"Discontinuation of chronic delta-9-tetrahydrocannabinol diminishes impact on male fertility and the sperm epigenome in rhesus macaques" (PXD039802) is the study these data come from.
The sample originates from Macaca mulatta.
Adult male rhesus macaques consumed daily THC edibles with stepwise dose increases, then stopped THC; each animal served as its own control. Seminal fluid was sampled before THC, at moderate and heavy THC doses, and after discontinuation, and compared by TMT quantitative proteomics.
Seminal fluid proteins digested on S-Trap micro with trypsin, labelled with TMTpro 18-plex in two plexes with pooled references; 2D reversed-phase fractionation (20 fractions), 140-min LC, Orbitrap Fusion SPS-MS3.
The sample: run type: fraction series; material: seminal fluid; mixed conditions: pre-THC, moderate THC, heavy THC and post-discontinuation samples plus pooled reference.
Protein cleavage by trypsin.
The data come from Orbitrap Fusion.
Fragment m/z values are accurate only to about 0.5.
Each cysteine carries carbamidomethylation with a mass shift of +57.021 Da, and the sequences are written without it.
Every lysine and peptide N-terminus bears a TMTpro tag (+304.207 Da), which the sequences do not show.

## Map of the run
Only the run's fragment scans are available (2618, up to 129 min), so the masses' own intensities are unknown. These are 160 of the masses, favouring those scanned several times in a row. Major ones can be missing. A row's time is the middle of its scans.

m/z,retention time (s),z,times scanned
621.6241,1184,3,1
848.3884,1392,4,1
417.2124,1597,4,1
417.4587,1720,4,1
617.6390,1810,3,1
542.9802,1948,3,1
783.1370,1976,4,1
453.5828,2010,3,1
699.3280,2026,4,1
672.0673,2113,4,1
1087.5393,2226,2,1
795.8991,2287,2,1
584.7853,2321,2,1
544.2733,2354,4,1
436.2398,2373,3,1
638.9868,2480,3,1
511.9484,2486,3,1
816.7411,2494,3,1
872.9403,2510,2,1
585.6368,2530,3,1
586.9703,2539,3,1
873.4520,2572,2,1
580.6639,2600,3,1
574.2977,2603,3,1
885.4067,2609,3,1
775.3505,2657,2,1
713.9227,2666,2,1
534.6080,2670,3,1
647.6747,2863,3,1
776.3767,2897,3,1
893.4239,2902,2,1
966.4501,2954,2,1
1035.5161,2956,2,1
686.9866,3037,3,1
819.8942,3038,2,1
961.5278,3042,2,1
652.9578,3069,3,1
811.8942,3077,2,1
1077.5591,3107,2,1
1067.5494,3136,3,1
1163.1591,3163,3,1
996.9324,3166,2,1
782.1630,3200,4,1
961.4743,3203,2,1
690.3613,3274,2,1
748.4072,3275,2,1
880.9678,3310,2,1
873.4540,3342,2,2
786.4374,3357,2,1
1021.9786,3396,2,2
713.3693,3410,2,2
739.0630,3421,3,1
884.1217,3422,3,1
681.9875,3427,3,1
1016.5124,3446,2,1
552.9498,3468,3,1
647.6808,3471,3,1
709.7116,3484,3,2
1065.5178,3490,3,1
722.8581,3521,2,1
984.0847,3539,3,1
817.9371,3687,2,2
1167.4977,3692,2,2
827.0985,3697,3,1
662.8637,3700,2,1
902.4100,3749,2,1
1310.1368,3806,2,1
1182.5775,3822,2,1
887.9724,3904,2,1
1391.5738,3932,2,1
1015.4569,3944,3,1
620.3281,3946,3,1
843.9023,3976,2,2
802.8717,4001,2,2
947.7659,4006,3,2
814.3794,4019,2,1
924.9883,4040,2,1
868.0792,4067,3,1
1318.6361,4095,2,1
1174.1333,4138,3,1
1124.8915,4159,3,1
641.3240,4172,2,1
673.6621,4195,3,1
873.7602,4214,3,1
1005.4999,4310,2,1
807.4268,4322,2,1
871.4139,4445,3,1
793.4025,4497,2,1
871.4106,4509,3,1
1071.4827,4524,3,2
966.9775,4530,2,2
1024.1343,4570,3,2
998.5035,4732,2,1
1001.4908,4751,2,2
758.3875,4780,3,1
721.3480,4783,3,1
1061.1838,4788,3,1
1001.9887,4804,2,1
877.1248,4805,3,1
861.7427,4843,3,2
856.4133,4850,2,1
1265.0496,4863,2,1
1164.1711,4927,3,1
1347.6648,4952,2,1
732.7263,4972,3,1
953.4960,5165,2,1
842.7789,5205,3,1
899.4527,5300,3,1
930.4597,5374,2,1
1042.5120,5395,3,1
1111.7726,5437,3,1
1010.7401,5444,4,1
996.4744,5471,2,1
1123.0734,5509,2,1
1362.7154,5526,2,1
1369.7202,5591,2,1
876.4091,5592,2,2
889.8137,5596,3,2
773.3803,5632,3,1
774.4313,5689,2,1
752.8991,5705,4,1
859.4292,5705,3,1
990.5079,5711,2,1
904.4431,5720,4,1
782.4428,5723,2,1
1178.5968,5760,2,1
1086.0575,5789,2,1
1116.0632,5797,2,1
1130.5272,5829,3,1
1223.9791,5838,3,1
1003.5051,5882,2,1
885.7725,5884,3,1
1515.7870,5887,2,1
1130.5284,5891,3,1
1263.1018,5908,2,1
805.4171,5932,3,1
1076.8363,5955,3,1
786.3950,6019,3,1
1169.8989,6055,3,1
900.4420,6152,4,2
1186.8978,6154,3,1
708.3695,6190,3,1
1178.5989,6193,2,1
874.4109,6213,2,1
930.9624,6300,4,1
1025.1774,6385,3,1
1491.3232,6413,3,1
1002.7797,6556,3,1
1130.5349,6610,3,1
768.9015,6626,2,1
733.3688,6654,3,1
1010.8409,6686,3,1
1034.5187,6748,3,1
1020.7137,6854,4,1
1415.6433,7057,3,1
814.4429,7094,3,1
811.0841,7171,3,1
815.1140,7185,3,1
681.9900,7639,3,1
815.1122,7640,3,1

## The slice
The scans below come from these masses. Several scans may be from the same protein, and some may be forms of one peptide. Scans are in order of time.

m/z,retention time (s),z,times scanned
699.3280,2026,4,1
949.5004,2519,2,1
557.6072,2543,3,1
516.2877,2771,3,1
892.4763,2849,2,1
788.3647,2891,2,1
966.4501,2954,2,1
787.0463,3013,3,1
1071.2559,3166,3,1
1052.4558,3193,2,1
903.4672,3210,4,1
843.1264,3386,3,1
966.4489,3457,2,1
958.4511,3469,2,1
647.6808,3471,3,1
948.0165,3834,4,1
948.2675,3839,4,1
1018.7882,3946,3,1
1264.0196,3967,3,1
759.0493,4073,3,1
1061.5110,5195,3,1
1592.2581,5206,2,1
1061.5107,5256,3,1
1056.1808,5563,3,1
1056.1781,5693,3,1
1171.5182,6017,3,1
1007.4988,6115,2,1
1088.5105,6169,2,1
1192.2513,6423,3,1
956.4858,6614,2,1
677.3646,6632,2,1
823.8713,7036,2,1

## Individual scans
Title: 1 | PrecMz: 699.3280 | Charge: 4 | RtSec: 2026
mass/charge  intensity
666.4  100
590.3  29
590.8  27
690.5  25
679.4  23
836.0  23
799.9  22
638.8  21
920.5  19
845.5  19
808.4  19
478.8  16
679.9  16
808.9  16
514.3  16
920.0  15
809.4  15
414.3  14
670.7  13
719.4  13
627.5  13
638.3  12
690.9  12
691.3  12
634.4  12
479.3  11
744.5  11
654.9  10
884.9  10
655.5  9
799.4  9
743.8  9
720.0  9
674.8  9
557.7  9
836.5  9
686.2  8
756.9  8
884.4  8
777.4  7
Proposed peptide: QGAEHEASQDEEPRLTGGAAGHQD, very strong
Protein: LY6/PLAUR domain containing 3 (LYPD3, A0A5F8AD82)
Fragment assignments: [(414.3, "b5^2+"), (478.8, "b6^2+"), (514.3, "b7^2+"), (590.3, "y12^2+ or y17^3+"), (654.9, "y13^2+"), (679.4, "b10^2+"), (690.5, "b4"), (719.4, "y14^2+"), (743.8, "b11^2+"), (808.4, "b12^2+"), (884.4, "y17^2+"), (920.0, "y18^2+")]

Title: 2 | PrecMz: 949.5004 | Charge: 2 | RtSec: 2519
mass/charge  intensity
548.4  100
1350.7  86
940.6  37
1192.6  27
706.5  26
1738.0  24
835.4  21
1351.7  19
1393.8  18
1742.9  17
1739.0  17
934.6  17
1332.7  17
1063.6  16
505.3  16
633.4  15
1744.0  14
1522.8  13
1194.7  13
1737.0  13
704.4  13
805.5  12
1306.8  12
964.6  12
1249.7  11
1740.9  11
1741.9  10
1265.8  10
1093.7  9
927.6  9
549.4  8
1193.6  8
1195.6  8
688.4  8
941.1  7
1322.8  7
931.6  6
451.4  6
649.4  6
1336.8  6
Proposed peptide: AEGAATEEEGTPK, very strong
Protein: Brain abundant membrane attached signal protein 1 (BASP1, H9ERL9)
Fragment assignments: [(451.4, "y1"), (505.3, "b2"), (548.4, "y2"), (549.4, "y2 isotope"), (633.4, "b4 or y9^2+"), (649.4, "y3"), (704.4, "b5"), (706.5, "y4"), (805.5, "b6"), (835.4, "y5"), (934.6, "b7"), (940.6, "parent-18^2+"), (964.6, "y6"), (1063.6, "b8"), (1093.7, "y7"), (1192.6, "b9"), (1193.6, "b9 isotope"), (1194.7, "y8"), (1195.6, "y8 isotope"), (1249.7, "b10"), (1265.8, "y9"), (1322.8, "a11"), (1332.7, "b11-18"), (1336.8, "y10"), (1350.7, "b11"), (1351.7, "b11 isotope"), (1393.8, "y11"), (1522.8, "y12")]

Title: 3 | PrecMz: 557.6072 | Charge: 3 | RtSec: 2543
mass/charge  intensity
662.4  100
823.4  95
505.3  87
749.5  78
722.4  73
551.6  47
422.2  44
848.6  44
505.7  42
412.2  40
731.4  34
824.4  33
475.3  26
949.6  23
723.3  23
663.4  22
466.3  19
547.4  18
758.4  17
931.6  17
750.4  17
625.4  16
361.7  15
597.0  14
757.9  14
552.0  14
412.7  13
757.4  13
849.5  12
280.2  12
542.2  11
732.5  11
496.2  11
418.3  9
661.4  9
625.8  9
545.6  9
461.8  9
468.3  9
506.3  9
Proposed peptide: LEDSVTYHCSR, very strong
Protein: Complement C2 (C2, F6YJW2)
Fragment assignments: [(280.2, "y4^2+"), (361.7, "y5^2+"), (412.2, "y6^2+"), (418.3, "b1"), (422.2, "y3"), (461.8, "y7^2+"), (466.3, "b6-18^2+"), (475.3, "b6^2+"), (496.2, "y8-18^2+"), (505.3, "y8^2+"), (542.2, "y4-17"), (547.4, "b2"), (551.6, "parent-18^3+"), (625.4, "b8^2+"), (662.4, "b3"), (663.4, "b3 isotope"), (722.4, "y5"), (723.3, "y5 isotope"), (731.4, "b4-18"), (732.5, "b4-18 isotope"), (749.5, "b4"), (750.4, "b4 isotope"), (823.4, "y6"), (824.4, "y6 isotope"), (848.6, "b5"), (849.5, "b5 isotope"), (931.6, "b6-18"), (949.6, "b6")]

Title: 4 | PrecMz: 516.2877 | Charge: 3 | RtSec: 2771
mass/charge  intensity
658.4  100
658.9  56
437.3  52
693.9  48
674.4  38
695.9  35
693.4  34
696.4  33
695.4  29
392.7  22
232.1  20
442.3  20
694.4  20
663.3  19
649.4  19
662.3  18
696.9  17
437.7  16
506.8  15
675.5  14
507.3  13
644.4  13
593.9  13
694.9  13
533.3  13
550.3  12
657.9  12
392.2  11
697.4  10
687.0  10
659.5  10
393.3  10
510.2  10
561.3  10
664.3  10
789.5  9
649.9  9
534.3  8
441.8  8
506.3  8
Proposed peptide: ARPEDIISEGR, very strong
Protein: Sulfurtransferase (EGK_03005, A0A8J8Y7I2)
Fragment assignments: [(232.1, "y2"), (437.3, "b5^2+"), (550.3, "b7^2+"), (561.3, "y5"), (593.9, "b8^2+"), (658.4, "b9^2+"), (674.4, "y6"), (675.5, "y6 isotope"), (687.0, "b10^2+"), (789.5, "y7")]

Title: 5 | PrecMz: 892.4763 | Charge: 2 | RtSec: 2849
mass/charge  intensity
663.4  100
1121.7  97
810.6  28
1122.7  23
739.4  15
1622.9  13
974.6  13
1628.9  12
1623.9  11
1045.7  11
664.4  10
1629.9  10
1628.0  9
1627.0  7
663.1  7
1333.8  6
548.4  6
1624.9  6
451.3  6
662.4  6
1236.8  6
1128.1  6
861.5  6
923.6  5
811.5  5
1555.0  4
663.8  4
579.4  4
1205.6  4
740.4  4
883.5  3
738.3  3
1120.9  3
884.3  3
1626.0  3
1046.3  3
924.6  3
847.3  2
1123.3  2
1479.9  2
Proposed peptide: GGEDPTIACQK, very strong
Protein: N(4)-(Beta-N-acetylglucosaminyl)-L-asparaginase (AGA, H9EXP4)
Fragment assignments: [(451.3, "y1"), (548.4, "b3"), (579.4, "y2"), (663.4, "b4"), (739.4, "y3"), (740.4, "y3 isotope"), (810.6, "y4"), (811.5, "y4 isotope"), (861.5, "b6"), (883.5, "parent-18^2+"), (923.6, "y5"), (924.6, "y5 isotope"), (974.6, "b7"), (1045.7, "b8"), (1121.7, "y7"), (1122.7, "y7 isotope"), (1205.6, "b9"), (1236.8, "y8"), (1333.8, "b10")]

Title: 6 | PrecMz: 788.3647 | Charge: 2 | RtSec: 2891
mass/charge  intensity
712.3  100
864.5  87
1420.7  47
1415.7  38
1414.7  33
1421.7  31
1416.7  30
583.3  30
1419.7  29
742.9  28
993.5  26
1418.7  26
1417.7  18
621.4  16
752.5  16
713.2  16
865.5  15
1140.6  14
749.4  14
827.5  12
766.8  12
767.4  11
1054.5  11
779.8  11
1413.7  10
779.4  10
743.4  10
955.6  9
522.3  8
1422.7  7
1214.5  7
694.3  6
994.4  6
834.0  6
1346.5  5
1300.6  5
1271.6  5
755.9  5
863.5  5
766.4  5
Proposed peptide: GCVQDEFCTR, very strong
Protein: LY6/PLAUR domain containing 3 (LYPD3, A0A5F8AD82)
Fragment assignments: [(522.3, "b2"), (583.3, "y4"), (621.4, "b3"), (694.3, "y5-18"), (712.3, "y5"), (713.2, "y5 isotope"), (749.4, "b4"), (779.4, "parent-18^2+"), (827.5, "y6"), (864.5, "b5"), (865.5, "b5 isotope"), (955.6, "y7"), (993.5, "b6"), (994.4, "b6 isotope"), (1054.5, "y8"), (1140.6, "b7"), (1214.5, "y9"), (1300.6, "b8")]

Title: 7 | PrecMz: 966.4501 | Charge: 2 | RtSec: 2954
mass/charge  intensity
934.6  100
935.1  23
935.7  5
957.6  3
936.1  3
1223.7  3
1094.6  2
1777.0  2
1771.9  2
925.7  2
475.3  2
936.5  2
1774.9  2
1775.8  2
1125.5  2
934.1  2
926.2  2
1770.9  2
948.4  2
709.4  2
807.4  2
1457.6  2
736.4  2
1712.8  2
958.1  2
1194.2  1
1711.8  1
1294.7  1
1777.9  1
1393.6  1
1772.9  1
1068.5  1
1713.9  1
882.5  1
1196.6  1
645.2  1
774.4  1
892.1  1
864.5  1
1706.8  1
Proposed peptide: GICTAGTEEACM[Oxidation]VGR, strong
Protein: Prostate and testis expressed 1 (PATE1, F6V9X3)
Fragment assignments: [(475.3, "b2"), (736.4, "b4"), (957.6, "parent-18^2+"), (1094.6, "b8"), (1223.7, "b9"), (1294.7, "b10")]

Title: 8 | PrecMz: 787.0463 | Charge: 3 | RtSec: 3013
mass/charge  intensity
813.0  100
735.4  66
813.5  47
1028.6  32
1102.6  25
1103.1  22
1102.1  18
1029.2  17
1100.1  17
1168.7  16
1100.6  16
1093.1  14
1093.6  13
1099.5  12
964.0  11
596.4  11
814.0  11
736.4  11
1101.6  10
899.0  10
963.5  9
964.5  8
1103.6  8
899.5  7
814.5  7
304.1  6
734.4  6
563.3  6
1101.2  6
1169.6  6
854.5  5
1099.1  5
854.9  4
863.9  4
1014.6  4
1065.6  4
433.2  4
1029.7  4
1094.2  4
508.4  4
Proposed peptide: EEGDGGWRPGGPGAVAEEER, very strong
Protein: JmjC domain-containing protein 8 (JMJD8, F6VA76)
Fragment assignments: [(304.1, "y2"), (433.2, "y3"), (563.3, "b2"), (596.4, "b8^2+"), (735.4, "b4"), (736.4, "b4 isotope"), (813.0, "y16^2+"), (854.9, "b15-18^2+"), (863.9, "b15^2+"), (899.0, "y18^2+"), (963.5, "y19^2+"), (1014.6, "y10"), (1028.6, "b18^2+"), (1093.1, "b19^2+"), (1168.7, "y12"), (1169.6, "y12 isotope")]

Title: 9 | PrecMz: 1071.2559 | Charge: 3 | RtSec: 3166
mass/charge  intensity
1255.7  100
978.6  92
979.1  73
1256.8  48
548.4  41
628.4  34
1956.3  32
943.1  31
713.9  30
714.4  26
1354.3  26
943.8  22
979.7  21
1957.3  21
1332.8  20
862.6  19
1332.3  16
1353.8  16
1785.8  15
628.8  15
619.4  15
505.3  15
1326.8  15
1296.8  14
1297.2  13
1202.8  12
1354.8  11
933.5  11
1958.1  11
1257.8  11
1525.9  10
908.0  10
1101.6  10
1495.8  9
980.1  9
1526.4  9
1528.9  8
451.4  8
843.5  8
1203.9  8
Proposed peptide: AEPPKAPEQEQAAPGPAAGGEAPK with an M+1 precursor, strong
Protein: Brain abundant membrane attached signal protein 1 (BASP1, H9ERL9)
Fragment assignments: [(451.4, "y1"), (505.3, "b2"), (548.4, "y2"), (619.4, "y3"), (628.4, "y11^2+"), (843.5, "b10^2+"), (862.6, "y6"), (908.0, "b11^2+"), (933.5, "y7"), (943.1, "b12^2+"), (978.6, "b13^2+"), (1101.6, "y9"), (1202.8, "b6"), (1255.7, "y11"), (1326.8, "y12"), (1332.3, "b22^2+"), (1353.8, "y22^2+"), (1525.9, "y14"), (1528.9, "a9"), (1956.3, "b13"), (1957.3, "b13 isotope")]

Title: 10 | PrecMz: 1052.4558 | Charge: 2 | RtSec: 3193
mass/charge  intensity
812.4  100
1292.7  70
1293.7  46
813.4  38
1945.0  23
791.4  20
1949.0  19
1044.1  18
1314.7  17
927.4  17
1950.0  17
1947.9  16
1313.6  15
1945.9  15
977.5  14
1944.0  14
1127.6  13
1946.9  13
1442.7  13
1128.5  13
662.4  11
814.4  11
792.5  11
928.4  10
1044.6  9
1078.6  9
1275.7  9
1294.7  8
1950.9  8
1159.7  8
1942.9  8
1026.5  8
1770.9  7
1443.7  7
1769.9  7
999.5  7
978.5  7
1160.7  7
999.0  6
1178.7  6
Proposed peptide: NNEEWTVDSCTECR, very strong
Protein: Thrombospondin-1 (THBS1, F6WIY2)
Fragment assignments: [(662.4, "b3"), (791.4, "b4"), (792.5, "b4 isotope"), (812.4, "y6"), (813.4, "y6 isotope"), (927.4, "y7"), (928.4, "y7 isotope"), (977.5, "b5"), (978.5, "b5 isotope"), (1026.5, "y8"), (1078.6, "b6"), (1127.6, "y9"), (1159.7, "b7-18"), (1275.7, "b8-17"), (1292.7, "b8"), (1293.7, "b8 isotope"), (1313.6, "y10"), (1442.7, "y11"), (1443.7, "y11 isotope"), (1769.9, "b12"), (1770.9, "b12 isotope")]

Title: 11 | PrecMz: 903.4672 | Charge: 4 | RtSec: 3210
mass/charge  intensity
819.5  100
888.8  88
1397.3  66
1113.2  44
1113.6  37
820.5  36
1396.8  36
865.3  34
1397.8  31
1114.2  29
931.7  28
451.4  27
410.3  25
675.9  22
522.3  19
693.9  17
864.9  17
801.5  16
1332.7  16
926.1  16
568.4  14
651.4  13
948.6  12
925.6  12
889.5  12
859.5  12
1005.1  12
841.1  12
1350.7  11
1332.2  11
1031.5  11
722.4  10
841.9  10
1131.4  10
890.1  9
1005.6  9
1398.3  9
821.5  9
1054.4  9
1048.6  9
Proposed peptide: AEGAATEEEGTPKESEPQAAAEPAEAK, strong
Protein: Brain abundant membrane attached signal protein 1 (BASP1, H9ERL9)
Fragment assignments: [(410.3, "y5^2+"), (451.4, "y1"), (522.3, "y2"), (651.4, "y3"), (675.9, "b11^2+"), (693.9, "y11^2+"), (722.4, "y4"), (801.5, "y5-18"), (819.5, "y5"), (820.5, "y5 isotope"), (931.7, "b13-18^2+"), (948.6, "y6"), (1005.1, "b14^2+"), (1048.6, "b15^2+"), (1113.2, "b16^2+"), (1131.4, "y16^2+"), (1332.2, "b21^2+"), (1350.7, "b11"), (1396.8, "b22^2+")]

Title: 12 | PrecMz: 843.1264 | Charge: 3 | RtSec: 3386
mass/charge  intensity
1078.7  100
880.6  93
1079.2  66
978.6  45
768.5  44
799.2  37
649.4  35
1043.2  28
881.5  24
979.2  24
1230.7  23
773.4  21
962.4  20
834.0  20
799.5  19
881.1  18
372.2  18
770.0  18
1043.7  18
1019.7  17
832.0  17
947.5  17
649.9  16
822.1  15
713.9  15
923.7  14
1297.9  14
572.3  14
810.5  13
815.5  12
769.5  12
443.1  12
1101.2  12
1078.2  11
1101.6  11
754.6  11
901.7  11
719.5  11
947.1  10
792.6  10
Proposed peptide: AQAPAASAEEPKPVEAPAAN, strong
Protein: Brain abundant membrane attached signal protein 1 (BASP1, H9ERL9)
Fragment assignments: [(372.2, "y4"), (443.1, "y5"), (572.3, "y6"), (649.4, "y10^2+"), (713.9, "y11^2+"), (768.5, "y8"), (769.5, "y8 isotope"), (880.6, "b12^2+"), (901.7, "b7"), (978.6, "b14^2+"), (1043.2, "b15^2+"), (1078.7, "b16^2+"), (1101.6, "b9"), (1230.7, "b10"), (1297.9, "y10")]

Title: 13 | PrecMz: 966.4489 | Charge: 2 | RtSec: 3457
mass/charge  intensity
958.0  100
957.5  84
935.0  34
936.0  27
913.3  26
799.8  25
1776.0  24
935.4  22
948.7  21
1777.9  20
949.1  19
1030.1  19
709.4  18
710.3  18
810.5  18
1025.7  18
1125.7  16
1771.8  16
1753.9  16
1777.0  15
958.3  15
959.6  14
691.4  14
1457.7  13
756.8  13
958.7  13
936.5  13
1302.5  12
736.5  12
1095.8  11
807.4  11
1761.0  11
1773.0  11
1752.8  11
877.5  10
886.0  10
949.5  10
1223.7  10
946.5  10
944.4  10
Proposed peptide: GICTAGTEEACM[Oxidation]VGR, strong
Protein: Prostate and testis expressed 1 (PATE1, F6V9X3)
Fragment assignments: [(691.4, "y6-18"), (709.4, "y6"), (736.5, "b4"), (807.4, "b5"), (957.5, "parent-18^2+"), (1125.7, "y10"), (1223.7, "b9"), (1457.7, "y13")]

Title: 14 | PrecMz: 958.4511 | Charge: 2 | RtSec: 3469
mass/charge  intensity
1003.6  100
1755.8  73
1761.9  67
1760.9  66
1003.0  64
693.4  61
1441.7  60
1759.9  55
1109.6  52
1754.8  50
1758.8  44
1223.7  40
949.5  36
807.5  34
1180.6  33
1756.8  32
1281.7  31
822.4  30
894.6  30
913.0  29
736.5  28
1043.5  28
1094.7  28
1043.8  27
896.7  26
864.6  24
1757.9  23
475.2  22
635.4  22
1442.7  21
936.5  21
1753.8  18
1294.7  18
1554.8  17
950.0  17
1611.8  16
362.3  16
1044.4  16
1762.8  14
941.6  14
Compared with scan 13, this peptide measures about 16.00 Da lighter. The peaks in common include that scan's b4, b5 and b9. Moved by the same mass: that scan's y6 to 693.4, y10 to 1109.6, y13 to 1441.7.
Proposed peptide: GICTAGTEEACMVGR, very strong
Protein: Prostate and testis expressed 1 (PATE1, F6V9X3)
Fragment assignments: [(362.3, "b1"), (475.2, "b2"), (635.4, "b3"), (693.4, "y6"), (736.5, "b4"), (807.5, "b5"), (822.4, "y7"), (864.6, "b6"), (949.5, "parent-18^2+"), (1094.7, "b8"), (1109.6, "y10"), (1180.6, "y11"), (1223.7, "b9"), (1281.7, "y12"), (1294.7, "b10"), (1441.7, "y13"), (1442.7, "y13 isotope"), (1554.8, "y14")]

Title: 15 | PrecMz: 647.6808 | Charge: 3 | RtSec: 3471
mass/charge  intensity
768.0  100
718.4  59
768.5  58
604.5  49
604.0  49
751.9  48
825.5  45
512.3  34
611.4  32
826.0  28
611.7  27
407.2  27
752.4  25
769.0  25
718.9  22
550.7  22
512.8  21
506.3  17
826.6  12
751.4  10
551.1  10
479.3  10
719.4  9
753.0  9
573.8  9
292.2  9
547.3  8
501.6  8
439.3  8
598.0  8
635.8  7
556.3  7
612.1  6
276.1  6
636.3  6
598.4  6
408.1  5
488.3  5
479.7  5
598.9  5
Proposed peptide: NQPTEEKVDCI, strong
Protein: N(4)-(Beta-N-acetylglucosaminyl)-L-asparaginase (AGA, H9EXP4)
Fragment assignments: [(292.2, "y2"), (407.2, "y3"), (408.1, "y3 isotope"), (488.3, "y4-18"), (506.3, "y4"), (547.3, "b2"), (718.4, "b7^2+"), (768.0, "b8^2+"), (825.5, "b9^2+")]

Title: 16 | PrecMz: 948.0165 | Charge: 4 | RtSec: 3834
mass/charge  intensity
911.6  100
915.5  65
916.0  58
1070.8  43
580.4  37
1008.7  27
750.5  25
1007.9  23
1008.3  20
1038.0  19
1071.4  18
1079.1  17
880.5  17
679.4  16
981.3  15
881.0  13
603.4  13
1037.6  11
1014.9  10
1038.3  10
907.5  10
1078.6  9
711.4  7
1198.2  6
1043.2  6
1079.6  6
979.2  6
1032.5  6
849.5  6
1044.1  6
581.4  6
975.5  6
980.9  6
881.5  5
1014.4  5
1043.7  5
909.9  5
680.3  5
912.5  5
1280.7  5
Proposed peptide: AQAPAASAEEPKPVEAPAANSDQTVAVKE, strong
Protein: Brain abundant membrane attached signal protein 1 (BASP1, H9ERL9)
Fragment assignments: [(580.4, "y2"), (581.4, "y2 isotope"), (679.4, "y3"), (680.3, "y3 isotope"), (750.5, "y4"), (849.5, "y5"), (880.5, "b12^2+"), (1043.2, "b15^2+"), (1078.6, "y7"), (1198.2, "b19^2+"), (1280.7, "y9")]

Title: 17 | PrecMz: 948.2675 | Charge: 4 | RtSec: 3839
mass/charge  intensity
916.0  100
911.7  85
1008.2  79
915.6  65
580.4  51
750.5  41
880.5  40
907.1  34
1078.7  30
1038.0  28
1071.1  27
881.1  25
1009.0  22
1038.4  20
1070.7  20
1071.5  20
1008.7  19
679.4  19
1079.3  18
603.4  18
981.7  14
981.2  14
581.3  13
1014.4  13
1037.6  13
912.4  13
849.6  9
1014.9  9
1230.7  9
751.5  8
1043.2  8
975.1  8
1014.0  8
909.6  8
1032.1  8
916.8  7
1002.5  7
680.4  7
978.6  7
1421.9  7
Proposed peptide: AQAPAASAEEPKPVEAPAANSDQTVAVKE with an M+1 precursor, strong
Protein: Brain abundant membrane attached signal protein 1 (BASP1, H9ERL9)
Fragment assignments: [(580.4, "y2"), (581.3, "y2 isotope"), (679.4, "y3"), (680.4, "y3 isotope"), (750.5, "y4"), (751.5, "y4 isotope"), (849.6, "y5"), (880.5, "b12^2+"), (978.6, "b14^2+"), (1043.2, "b15^2+"), (1078.7, "y7"), (1230.7, "b10")]

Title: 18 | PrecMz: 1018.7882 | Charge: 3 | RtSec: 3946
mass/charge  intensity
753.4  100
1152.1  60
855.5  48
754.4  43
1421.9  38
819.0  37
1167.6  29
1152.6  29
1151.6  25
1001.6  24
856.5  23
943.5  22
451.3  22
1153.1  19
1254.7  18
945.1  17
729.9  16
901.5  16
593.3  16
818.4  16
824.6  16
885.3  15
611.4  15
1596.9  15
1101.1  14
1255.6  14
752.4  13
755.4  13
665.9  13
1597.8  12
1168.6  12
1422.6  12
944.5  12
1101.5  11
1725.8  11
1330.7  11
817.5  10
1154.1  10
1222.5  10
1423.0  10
Proposed peptide: CGACPPGYSGN[Deamidated]GIQCTDVDECK, moderate
Protein: Thrombospondin-1 (THBS1, F6WIY2), if the peptide is right
Fragment assignments: [(451.3, "y1"), (593.3, "b3"), (611.4, "y2"), (665.9, "y8^2+"), (729.9, "y9^2+"), (753.4, "b4"), (754.4, "b4 isotope"), (855.5, "y4"), (856.5, "y4 isotope"), (1151.6, "y18^2+"), (1152.6, "y7-18"), (1167.6, "b8"), (1168.6, "b8 isotope"), (1222.5, "b20^2+ or y19-18^2+"), (1254.7, "b9"), (1255.6, "b9 isotope"), (1330.7, "y8"), (1596.9, "b13"), (1597.8, "b13 isotope"), (1725.8, "y12-18")]

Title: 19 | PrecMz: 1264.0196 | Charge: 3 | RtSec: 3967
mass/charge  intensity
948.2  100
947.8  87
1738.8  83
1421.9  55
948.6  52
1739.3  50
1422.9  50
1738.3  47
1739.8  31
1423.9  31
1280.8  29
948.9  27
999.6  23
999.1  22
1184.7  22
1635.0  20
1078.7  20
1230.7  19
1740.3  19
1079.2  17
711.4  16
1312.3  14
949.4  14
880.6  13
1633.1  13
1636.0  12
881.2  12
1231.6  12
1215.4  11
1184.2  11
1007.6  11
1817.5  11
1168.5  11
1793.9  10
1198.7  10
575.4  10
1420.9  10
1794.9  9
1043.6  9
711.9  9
Proposed peptide: AQAPAASAEEPKPVEAPAANSDQ[Deamidated]TVAVKE, very weak; AQAPAASAEEPKPVEAPAAN[Deamidated]SDQTVAVKE, very weak; AQAPAASAEEPKPVEAPAANSDQTVAVKE with an M+1 precursor, very weak
Protein: Brain abundant membrane attached signal protein 1 (BASP1, H9ERL9), if the peptide is right
Fragment assignments, taking the likeliest candidate: [(575.4, "b3"), (880.6, "b12^2+"), (1078.7, "b16^2+"), (1215.4, "b28^3+"), (1230.7, "b10"), (1231.6, "b10 isotope"), (1280.8, "y19^2+"), (1420.9, "b23^2+"), (1635.0, "y13"), (1636.0, "y13 isotope")]

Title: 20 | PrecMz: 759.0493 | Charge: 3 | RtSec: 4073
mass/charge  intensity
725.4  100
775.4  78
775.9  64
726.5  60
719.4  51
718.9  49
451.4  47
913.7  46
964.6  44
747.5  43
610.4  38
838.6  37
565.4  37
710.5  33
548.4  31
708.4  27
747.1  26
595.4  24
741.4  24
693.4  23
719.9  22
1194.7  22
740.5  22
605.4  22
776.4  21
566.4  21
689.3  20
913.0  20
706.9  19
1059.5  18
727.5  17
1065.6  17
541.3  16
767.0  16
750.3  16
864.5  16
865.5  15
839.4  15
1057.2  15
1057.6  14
Proposed peptide: DCIGDVTENQICNK with an M+1 precursor, strong; DCIGDVTEN[Deamidated]QICNK, very weak
Protein: Thrombospondin-1 (THBS1, F6WIY2)
Fragment assignments, taking the likeliest candidate: [(451.4, "y1"), (548.4, "y2-17"), (565.4, "y2"), (605.4, "y7^2+"), (693.4, "b3"), (708.4, "y3-17"), (718.9, "b10^2+"), (725.4, "y3"), (726.5, "y3 isotope"), (750.3, "b4"), (775.4, "b11^2+"), (838.6, "y4"), (839.4, "y4 isotope"), (964.6, "b6"), (1065.6, "b7"), (1194.7, "b8")]

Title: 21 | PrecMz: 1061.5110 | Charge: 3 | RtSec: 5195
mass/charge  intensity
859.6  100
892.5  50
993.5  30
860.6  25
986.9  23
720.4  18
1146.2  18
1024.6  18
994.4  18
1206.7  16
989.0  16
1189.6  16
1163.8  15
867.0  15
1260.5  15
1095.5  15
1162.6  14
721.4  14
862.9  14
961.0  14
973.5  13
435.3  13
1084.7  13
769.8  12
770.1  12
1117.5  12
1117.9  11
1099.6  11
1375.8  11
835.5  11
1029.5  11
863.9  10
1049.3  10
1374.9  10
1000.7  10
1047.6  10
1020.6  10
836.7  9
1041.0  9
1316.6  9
Proposed peptide: VGDSPVPGAGAYADDTAGAAAATGDGDILM[Oxidation]R, strong
Protein: N(4)-(Beta-N-acetylglucosaminyl)-L-asparaginase (AGA, H9EXP4)
Fragment assignments: [(435.3, "y3"), (720.4, "y6"), (835.5, "y7"), (859.6, "b6"), (860.6, "b6 isotope"), (892.5, "y8"), (989.0, "b19^2+"), (993.5, "y9"), (994.4, "y9 isotope"), (1024.6, "b20^2+"), (1041.0, "y22-18^2+"), (1084.7, "b9"), (1095.5, "b22^2+"), (1117.5, "y11-18"), (1146.2, "b23^2+"), (1162.6, "y25^2+"), (1189.6, "y12-17"), (1206.7, "y12"), (1316.6, "y14-18"), (1374.9, "b28^2+"), (1375.8, "b12")]

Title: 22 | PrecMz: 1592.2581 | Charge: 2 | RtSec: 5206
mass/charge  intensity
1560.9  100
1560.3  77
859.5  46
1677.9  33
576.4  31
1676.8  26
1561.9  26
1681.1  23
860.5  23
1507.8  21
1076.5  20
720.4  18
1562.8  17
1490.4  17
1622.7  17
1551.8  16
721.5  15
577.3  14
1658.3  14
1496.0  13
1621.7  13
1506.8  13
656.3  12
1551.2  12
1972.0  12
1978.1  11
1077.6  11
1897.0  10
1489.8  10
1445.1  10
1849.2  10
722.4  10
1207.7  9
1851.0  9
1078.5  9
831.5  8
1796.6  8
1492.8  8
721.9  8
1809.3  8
Proposed peptide: none found

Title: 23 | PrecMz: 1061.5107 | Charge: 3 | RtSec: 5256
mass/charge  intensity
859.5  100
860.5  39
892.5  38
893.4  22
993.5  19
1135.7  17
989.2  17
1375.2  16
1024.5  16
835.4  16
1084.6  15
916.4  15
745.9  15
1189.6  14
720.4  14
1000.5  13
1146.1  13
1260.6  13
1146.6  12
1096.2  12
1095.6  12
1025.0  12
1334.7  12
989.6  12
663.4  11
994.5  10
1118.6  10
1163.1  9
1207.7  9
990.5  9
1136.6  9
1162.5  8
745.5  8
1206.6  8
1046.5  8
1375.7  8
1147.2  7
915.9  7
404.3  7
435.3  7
Same precursor as scan 21. Shared peaks include scan 21's b23^2+, y3, y6, y7, y8, y9, y12 and y25^2+.
Proposed peptide: VGDSPVPGAGAYADDTAGAAAATGDGDILM[Oxidation]R, strong
Protein: N(4)-(Beta-N-acetylglucosaminyl)-L-asparaginase (AGA, H9EXP4)
Fragment assignments: [(404.3, "b1"), (435.3, "y3"), (663.4, "y5 or b4"), (720.4, "y6"), (835.4, "y7"), (859.5, "b6"), (860.5, "b6 isotope"), (892.5, "y8"), (893.4, "y8 isotope"), (915.9, "b17-18^2+"), (989.2, "b19^2+"), (993.5, "y9"), (994.5, "y9 isotope"), (1024.5, "b20^2+"), (1046.5, "y10-18"), (1084.6, "b9"), (1095.6, "b22^2+"), (1118.6, "y11-17"), (1135.7, "y11"), (1136.6, "y11 isotope"), (1146.1, "b23^2+"), (1162.5, "y25^2+"), (1189.6, "y12-17"), (1206.6, "y12"), (1334.7, "y14"), (1375.7, "b12")]

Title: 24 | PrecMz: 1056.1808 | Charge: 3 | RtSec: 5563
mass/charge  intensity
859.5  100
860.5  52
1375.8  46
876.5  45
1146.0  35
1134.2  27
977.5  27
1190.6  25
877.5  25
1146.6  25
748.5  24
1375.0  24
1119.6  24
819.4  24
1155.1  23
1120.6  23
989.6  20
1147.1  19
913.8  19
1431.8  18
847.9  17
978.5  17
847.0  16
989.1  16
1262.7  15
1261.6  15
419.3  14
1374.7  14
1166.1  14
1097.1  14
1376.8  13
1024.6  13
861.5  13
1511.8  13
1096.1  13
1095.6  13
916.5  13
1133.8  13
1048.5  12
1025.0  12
Compared with scan 23, the neutral mass is about 15.99 Da lighter. The peaks in common include that scan's b6, b12, b19^2+, b20^2+, b22^2+ and b23^2+. Shifted by that mass: that scan's y3 to 419.3, y7 to 819.4, y8 to 876.5, y9 to 977.5, y11 to 1119.6.
Proposed peptide: VGDSPVPGAGAYADDTAGAAAATGDGDILMR, strong
Protein: N(4)-(Beta-N-acetylglucosaminyl)-L-asparaginase (AGA, H9EXP4)
Fragment assignments: [(419.3, "y3"), (819.4, "y7"), (859.5, "b6"), (860.5, "b6 isotope"), (876.5, "y8"), (877.5, "y8 isotope"), (977.5, "y9"), (978.5, "y9 isotope"), (989.1, "b19^2+"), (1024.6, "b20^2+"), (1048.5, "y10"), (1095.6, "b22^2+"), (1097.1, "y24-18^2+"), (1119.6, "y11"), (1146.0, "b23^2+"), (1190.6, "y12"), (1261.6, "y13"), (1375.0, "b28^2+"), (1375.8, "b12"), (1376.8, "b12 isotope")]

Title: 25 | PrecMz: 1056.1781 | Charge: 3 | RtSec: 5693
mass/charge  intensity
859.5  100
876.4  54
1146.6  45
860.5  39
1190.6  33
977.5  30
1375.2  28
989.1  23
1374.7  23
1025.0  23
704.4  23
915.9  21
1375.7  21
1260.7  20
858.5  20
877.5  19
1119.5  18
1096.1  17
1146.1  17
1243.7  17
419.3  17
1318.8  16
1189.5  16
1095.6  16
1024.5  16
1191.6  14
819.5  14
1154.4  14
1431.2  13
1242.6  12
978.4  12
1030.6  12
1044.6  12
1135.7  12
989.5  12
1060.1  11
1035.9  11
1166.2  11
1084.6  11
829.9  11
The same precursor as scan 24, but 2 min later. Shared peaks include scan 24's b22^2+, b28^2+, y3, y7, y8, y9, y11 and y12.
Proposed peptide: VGDSPVPGAGAYADDTAGAAAATGDGDILMR, strong
Protein: N(4)-(Beta-N-acetylglucosaminyl)-L-asparaginase (AGA, H9EXP4)
Fragment assignments: [(419.3, "y3"), (704.4, "y6"), (819.5, "y7"), (829.9, "b15-18^2+"), (858.5, "y8-18"), (859.5, "b6"), (860.5, "b6 isotope"), (876.4, "y8"), (877.5, "y8 isotope"), (915.9, "b17-18^2+"), (977.5, "y9"), (978.4, "y9 isotope"), (989.1, "b19^2+"), (1024.5, "b20^2+"), (1060.1, "b21^2+"), (1084.6, "b9"), (1095.6, "b22^2+"), (1119.5, "y11"), (1154.4, "y25^2+"), (1190.6, "y12"), (1191.6, "y12 isotope"), (1243.7, "y27-18^2+ or y13-18"), (1260.7, "b26^2+"), (1374.7, "b28^2+"), (1431.2, "b29^2+")]

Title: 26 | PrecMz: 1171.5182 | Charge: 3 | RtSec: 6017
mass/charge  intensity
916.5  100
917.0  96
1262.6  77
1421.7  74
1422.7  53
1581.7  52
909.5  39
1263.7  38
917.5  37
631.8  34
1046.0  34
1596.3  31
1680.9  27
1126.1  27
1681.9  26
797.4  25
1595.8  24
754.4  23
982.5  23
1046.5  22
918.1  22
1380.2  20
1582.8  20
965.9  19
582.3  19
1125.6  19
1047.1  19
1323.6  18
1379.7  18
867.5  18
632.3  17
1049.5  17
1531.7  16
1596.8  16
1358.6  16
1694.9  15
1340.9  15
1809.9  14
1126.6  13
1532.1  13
Proposed peptide: DDFDHDNVPDIDDICPENVDISETDFR with an M+1 precursor, strong
Protein: Thrombospondin-1 (THBS1, F6WIY2)
Fragment assignments: [(582.3, "b7^2+"), (631.8, "b8^2+"), (754.4, "y6"), (797.4, "b4"), (867.5, "y7"), (909.5, "b13^2+"), (916.5, "b5-18"), (965.9, "b14^2+"), (982.5, "y8"), (1046.0, "b15^2+"), (1049.5, "b6"), (1125.6, "y19^2+"), (1262.6, "b8"), (1263.7, "b8 isotope"), (1323.6, "b20^2+"), (1379.7, "b21^2+"), (1421.7, "y12"), (1422.7, "y12 isotope"), (1581.7, "y13"), (1582.8, "y13 isotope"), (1595.8, "b25^2+"), (1694.9, "y14"), (1809.9, "y15")]

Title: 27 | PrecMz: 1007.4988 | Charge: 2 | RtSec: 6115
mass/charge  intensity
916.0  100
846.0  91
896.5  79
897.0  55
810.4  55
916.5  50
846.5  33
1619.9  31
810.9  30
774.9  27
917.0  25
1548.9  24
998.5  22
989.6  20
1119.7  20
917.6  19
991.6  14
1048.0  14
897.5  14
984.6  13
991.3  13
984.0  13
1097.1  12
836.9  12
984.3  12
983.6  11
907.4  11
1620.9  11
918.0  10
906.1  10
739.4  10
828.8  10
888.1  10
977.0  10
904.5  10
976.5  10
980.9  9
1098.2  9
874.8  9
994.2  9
Proposed peptide: ATLDVDEAGTEAAAATGF, weak
Protein: Serpin family A member 4 (SERPINA4, A0A5F7ZU91), if the peptide is right
Fragment assignments: [(998.5, "parent-18^2+"), (1119.7, "b8"), (1548.9, "b13"), (1619.9, "b14"), (1620.9, "b14 isotope")]

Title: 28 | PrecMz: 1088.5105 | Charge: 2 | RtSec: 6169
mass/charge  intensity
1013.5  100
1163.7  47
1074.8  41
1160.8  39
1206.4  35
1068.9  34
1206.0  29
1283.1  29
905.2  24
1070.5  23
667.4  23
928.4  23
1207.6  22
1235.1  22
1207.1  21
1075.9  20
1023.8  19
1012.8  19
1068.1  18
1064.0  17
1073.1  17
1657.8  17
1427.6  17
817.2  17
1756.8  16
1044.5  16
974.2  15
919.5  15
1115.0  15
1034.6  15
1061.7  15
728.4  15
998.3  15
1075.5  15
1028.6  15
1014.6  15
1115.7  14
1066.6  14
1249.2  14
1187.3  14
Proposed peptide: DVETAVEDSLYWECR, strong
Protein: Contactin 3 (CNTN3, F7HRQ9)
Fragment assignments: [(919.5, "b6"), (1013.5, "y7"), (1014.6, "y7 isotope"), (1163.7, "b8"), (1427.6, "y11"), (1657.8, "y13"), (1756.8, "y14")]

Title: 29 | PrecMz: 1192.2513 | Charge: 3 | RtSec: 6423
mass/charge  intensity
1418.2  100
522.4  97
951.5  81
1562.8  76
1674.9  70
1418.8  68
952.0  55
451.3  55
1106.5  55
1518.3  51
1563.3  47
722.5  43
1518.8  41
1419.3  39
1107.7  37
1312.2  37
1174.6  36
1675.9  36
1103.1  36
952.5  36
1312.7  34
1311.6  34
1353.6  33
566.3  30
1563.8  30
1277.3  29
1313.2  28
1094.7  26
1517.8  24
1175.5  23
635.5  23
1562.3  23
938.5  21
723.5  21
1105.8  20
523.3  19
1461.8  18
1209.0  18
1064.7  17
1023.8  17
Proposed peptide: none found

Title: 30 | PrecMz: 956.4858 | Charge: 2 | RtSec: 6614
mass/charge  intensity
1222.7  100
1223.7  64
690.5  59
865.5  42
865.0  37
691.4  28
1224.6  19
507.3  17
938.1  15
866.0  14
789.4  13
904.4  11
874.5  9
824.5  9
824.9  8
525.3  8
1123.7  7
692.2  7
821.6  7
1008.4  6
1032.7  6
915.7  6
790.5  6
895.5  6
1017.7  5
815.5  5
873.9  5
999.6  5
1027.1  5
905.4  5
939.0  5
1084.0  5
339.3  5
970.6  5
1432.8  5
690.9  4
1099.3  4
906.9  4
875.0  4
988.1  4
Proposed peptide: M[Oxidation]ENAELDVPIQSVF, strong
Protein: Thrombospondin-1 (THBS1, F6WIY2)
Fragment assignments: [(690.5, "y6"), (789.4, "y7"), (790.5, "y7 isotope"), (895.5, "b5"), (904.4, "y8"), (905.4, "y8 isotope"), (999.6, "y9-18"), (1008.4, "b6"), (1017.7, "y9"), (1123.7, "b7"), (1222.7, "b8"), (1223.7, "b8 isotope"), (1432.8, "b10")]

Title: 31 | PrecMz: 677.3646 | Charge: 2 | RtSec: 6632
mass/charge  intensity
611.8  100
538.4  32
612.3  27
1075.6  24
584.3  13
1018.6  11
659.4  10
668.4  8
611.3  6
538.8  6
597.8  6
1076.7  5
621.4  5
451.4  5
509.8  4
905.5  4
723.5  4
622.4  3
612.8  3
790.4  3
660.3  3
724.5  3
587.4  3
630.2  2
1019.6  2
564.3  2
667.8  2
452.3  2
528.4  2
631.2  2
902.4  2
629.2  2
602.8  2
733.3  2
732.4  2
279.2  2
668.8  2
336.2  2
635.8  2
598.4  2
Proposed peptide: LQDEDLGFL, strong
Protein: Complement C2 (C2, F6YJW2)
Fragment assignments: [(279.2, "y2"), (336.2, "y3"), (528.4, "b2-18"), (564.3, "y5"), (668.4, "parent-18^2+"), (905.5, "b5"), (1018.6, "b6"), (1019.6, "b6 isotope"), (1075.6, "b7"), (1076.7, "b7 isotope")]

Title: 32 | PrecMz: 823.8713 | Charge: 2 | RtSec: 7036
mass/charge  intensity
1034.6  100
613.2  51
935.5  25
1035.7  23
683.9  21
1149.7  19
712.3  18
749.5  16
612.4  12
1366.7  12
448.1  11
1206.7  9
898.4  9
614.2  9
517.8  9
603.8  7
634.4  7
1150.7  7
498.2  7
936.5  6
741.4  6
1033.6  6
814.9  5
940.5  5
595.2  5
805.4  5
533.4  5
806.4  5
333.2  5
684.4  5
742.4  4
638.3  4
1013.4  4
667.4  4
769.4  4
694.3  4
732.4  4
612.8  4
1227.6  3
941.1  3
Proposed peptide: DLTDWVDGCDF, very strong
Protein: Sperm acrosome membrane-associated protein 3 (EGK_08386, G7NGU9)
Fragment assignments: [(498.2, "y4"), (533.4, "b2"), (595.2, "y5-18"), (613.2, "y5"), (614.2, "y5 isotope"), (634.4, "b3"), (694.3, "y6-18"), (712.3, "y6"), (749.5, "b4"), (814.9, "parent-18^2+"), (898.4, "y7"), (935.5, "b5"), (936.5, "b5 isotope"), (1013.4, "y8"), (1034.6, "b6"), (1035.7, "b6 isotope"), (1149.7, "b7"), (1150.7, "b7 isotope"), (1206.7, "b8"), (1227.6, "y10"), (1366.7, "b9")]

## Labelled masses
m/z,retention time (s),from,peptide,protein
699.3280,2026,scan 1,QGAEHEASQDEEPRLTGGAAGHQD,LYPD3
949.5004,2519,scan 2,AEGAATEEEGTPK,BASP1
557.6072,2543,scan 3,LEDSVTYHCSR,Complement C2 (F6YJW2)
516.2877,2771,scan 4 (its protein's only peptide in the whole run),ARPEDIISEGR,Sulfurtransferase (A0A8J8Y7I2) (rests on one peptide)
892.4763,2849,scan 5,GGEDPTIACQK,AGA
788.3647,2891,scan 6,GCVQDEFCTR,LYPD3
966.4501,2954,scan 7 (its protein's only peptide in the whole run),GICTAGTEEACM[Oxidation]VGR,PATE1 (rests on one peptide)
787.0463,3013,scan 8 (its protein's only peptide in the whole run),EEGDGGWRPGGPGAVAEEER,JMJD8 (rests on one peptide)
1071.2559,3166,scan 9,AEPPKAPEQEQAAPGPAAGGEAPK with an M+1 precursor,BASP1
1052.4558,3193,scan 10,NNEEWTVDSCTECR,THBS1
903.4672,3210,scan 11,AEGAATEEEGTPKESEPQAAAEPAEAK,BASP1
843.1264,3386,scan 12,AQAPAASAEEPKPVEAPAAN,BASP1
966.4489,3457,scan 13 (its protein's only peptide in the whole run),GICTAGTEEACM[Oxidation]VGR,PATE1 (rests on one peptide)
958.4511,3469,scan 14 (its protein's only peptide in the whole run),GICTAGTEEACMVGR,PATE1 (rests on one peptide)
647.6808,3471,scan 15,NQPTEEKVDCI,AGA
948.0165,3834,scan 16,AQAPAASAEEPKPVEAPAANSDQTVAVKE,BASP1
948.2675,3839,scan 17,AQAPAASAEEPKPVEAPAANSDQTVAVKE with an M+1 precursor,BASP1
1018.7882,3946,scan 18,CGACPPGYSGN[Deamidated]GIQCTDVDECK (uncertain),"THBS1, if the peptide is right"
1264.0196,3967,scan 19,AQAPAASAEEPKPVEAPAANSDQ[Deamidated]TVAVKE (only a guess),"BASP1, if the peptide is right"
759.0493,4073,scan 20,DCIGDVTENQICNK with an M+1 precursor,THBS1
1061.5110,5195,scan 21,VGDSPVPGAGAYADDTAGAAAATGDGDILM[Oxidation]R,AGA
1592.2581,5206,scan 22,unknown,-
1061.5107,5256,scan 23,VGDSPVPGAGAYADDTAGAAAATGDGDILM[Oxidation]R,AGA
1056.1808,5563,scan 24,VGDSPVPGAGAYADDTAGAAAATGDGDILMR,AGA
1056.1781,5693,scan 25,VGDSPVPGAGAYADDTAGAAAATGDGDILMR,AGA
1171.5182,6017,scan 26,DDFDHDNVPDIDDICPENVDISETDFR with an M+1 precursor,THBS1
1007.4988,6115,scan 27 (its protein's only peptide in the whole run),ATLDVDEAGTEAAAATGF (uncertain),"SERPINA4, if the peptide is right (rests on one peptide)"
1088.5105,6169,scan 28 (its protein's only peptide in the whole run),DVETAVEDSLYWECR,CNTN3 (rests on one peptide)
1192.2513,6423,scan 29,unknown,-
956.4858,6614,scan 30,M[Oxidation]ENAELDVPIQSVF,THBS1
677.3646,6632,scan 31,LQDEDLGFL,Complement C2 (F6YJW2)
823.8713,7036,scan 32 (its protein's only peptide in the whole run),DLTDWVDGCDF,Sperm acrosome membrane-associated protein 3 (G7NGU9) (rests on one peptide)

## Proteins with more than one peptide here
- Scans 1 and 6: 2 peptides of LY6/PLAUR domain containing 3 (LYPD3, A0A5F8AD82). These scans cover residues 220-229 and 316-339 of its 380 residues.
- Scans 2, 9, 11, 12, 16 and 17: 5 peptides of Brain abundant membrane attached signal protein 1 (BASP1, H9ERL9). These scans cover residues 26-52, 98-121 and 199-227 of its 227 residues. Scan 19 may belong here too.
- Scans 3 and 31: 2 peptides of Complement C2 (C2, F6YJW2). These scans cover residues 685-695 and 1257-1265 of its 1265 residues.
- Scans 5, 15, 21, 23, 24 and 25: 3 peptides of N(4)-(Beta-N-acetylglucosaminyl)-L-asparaginase (AGA, H9EXP4). These scans cover residues 235-265, 278-288 and 336-346 of its 346 residues.
- Scans 10, 20, 26 and 30: 4 peptides of Thrombospondin-1 (THBS1, F6WIY2). These scans cover residues 174-187, 327-340, 530-543 and 932-958 of its 1170 residues. Scan 18 may belong here too.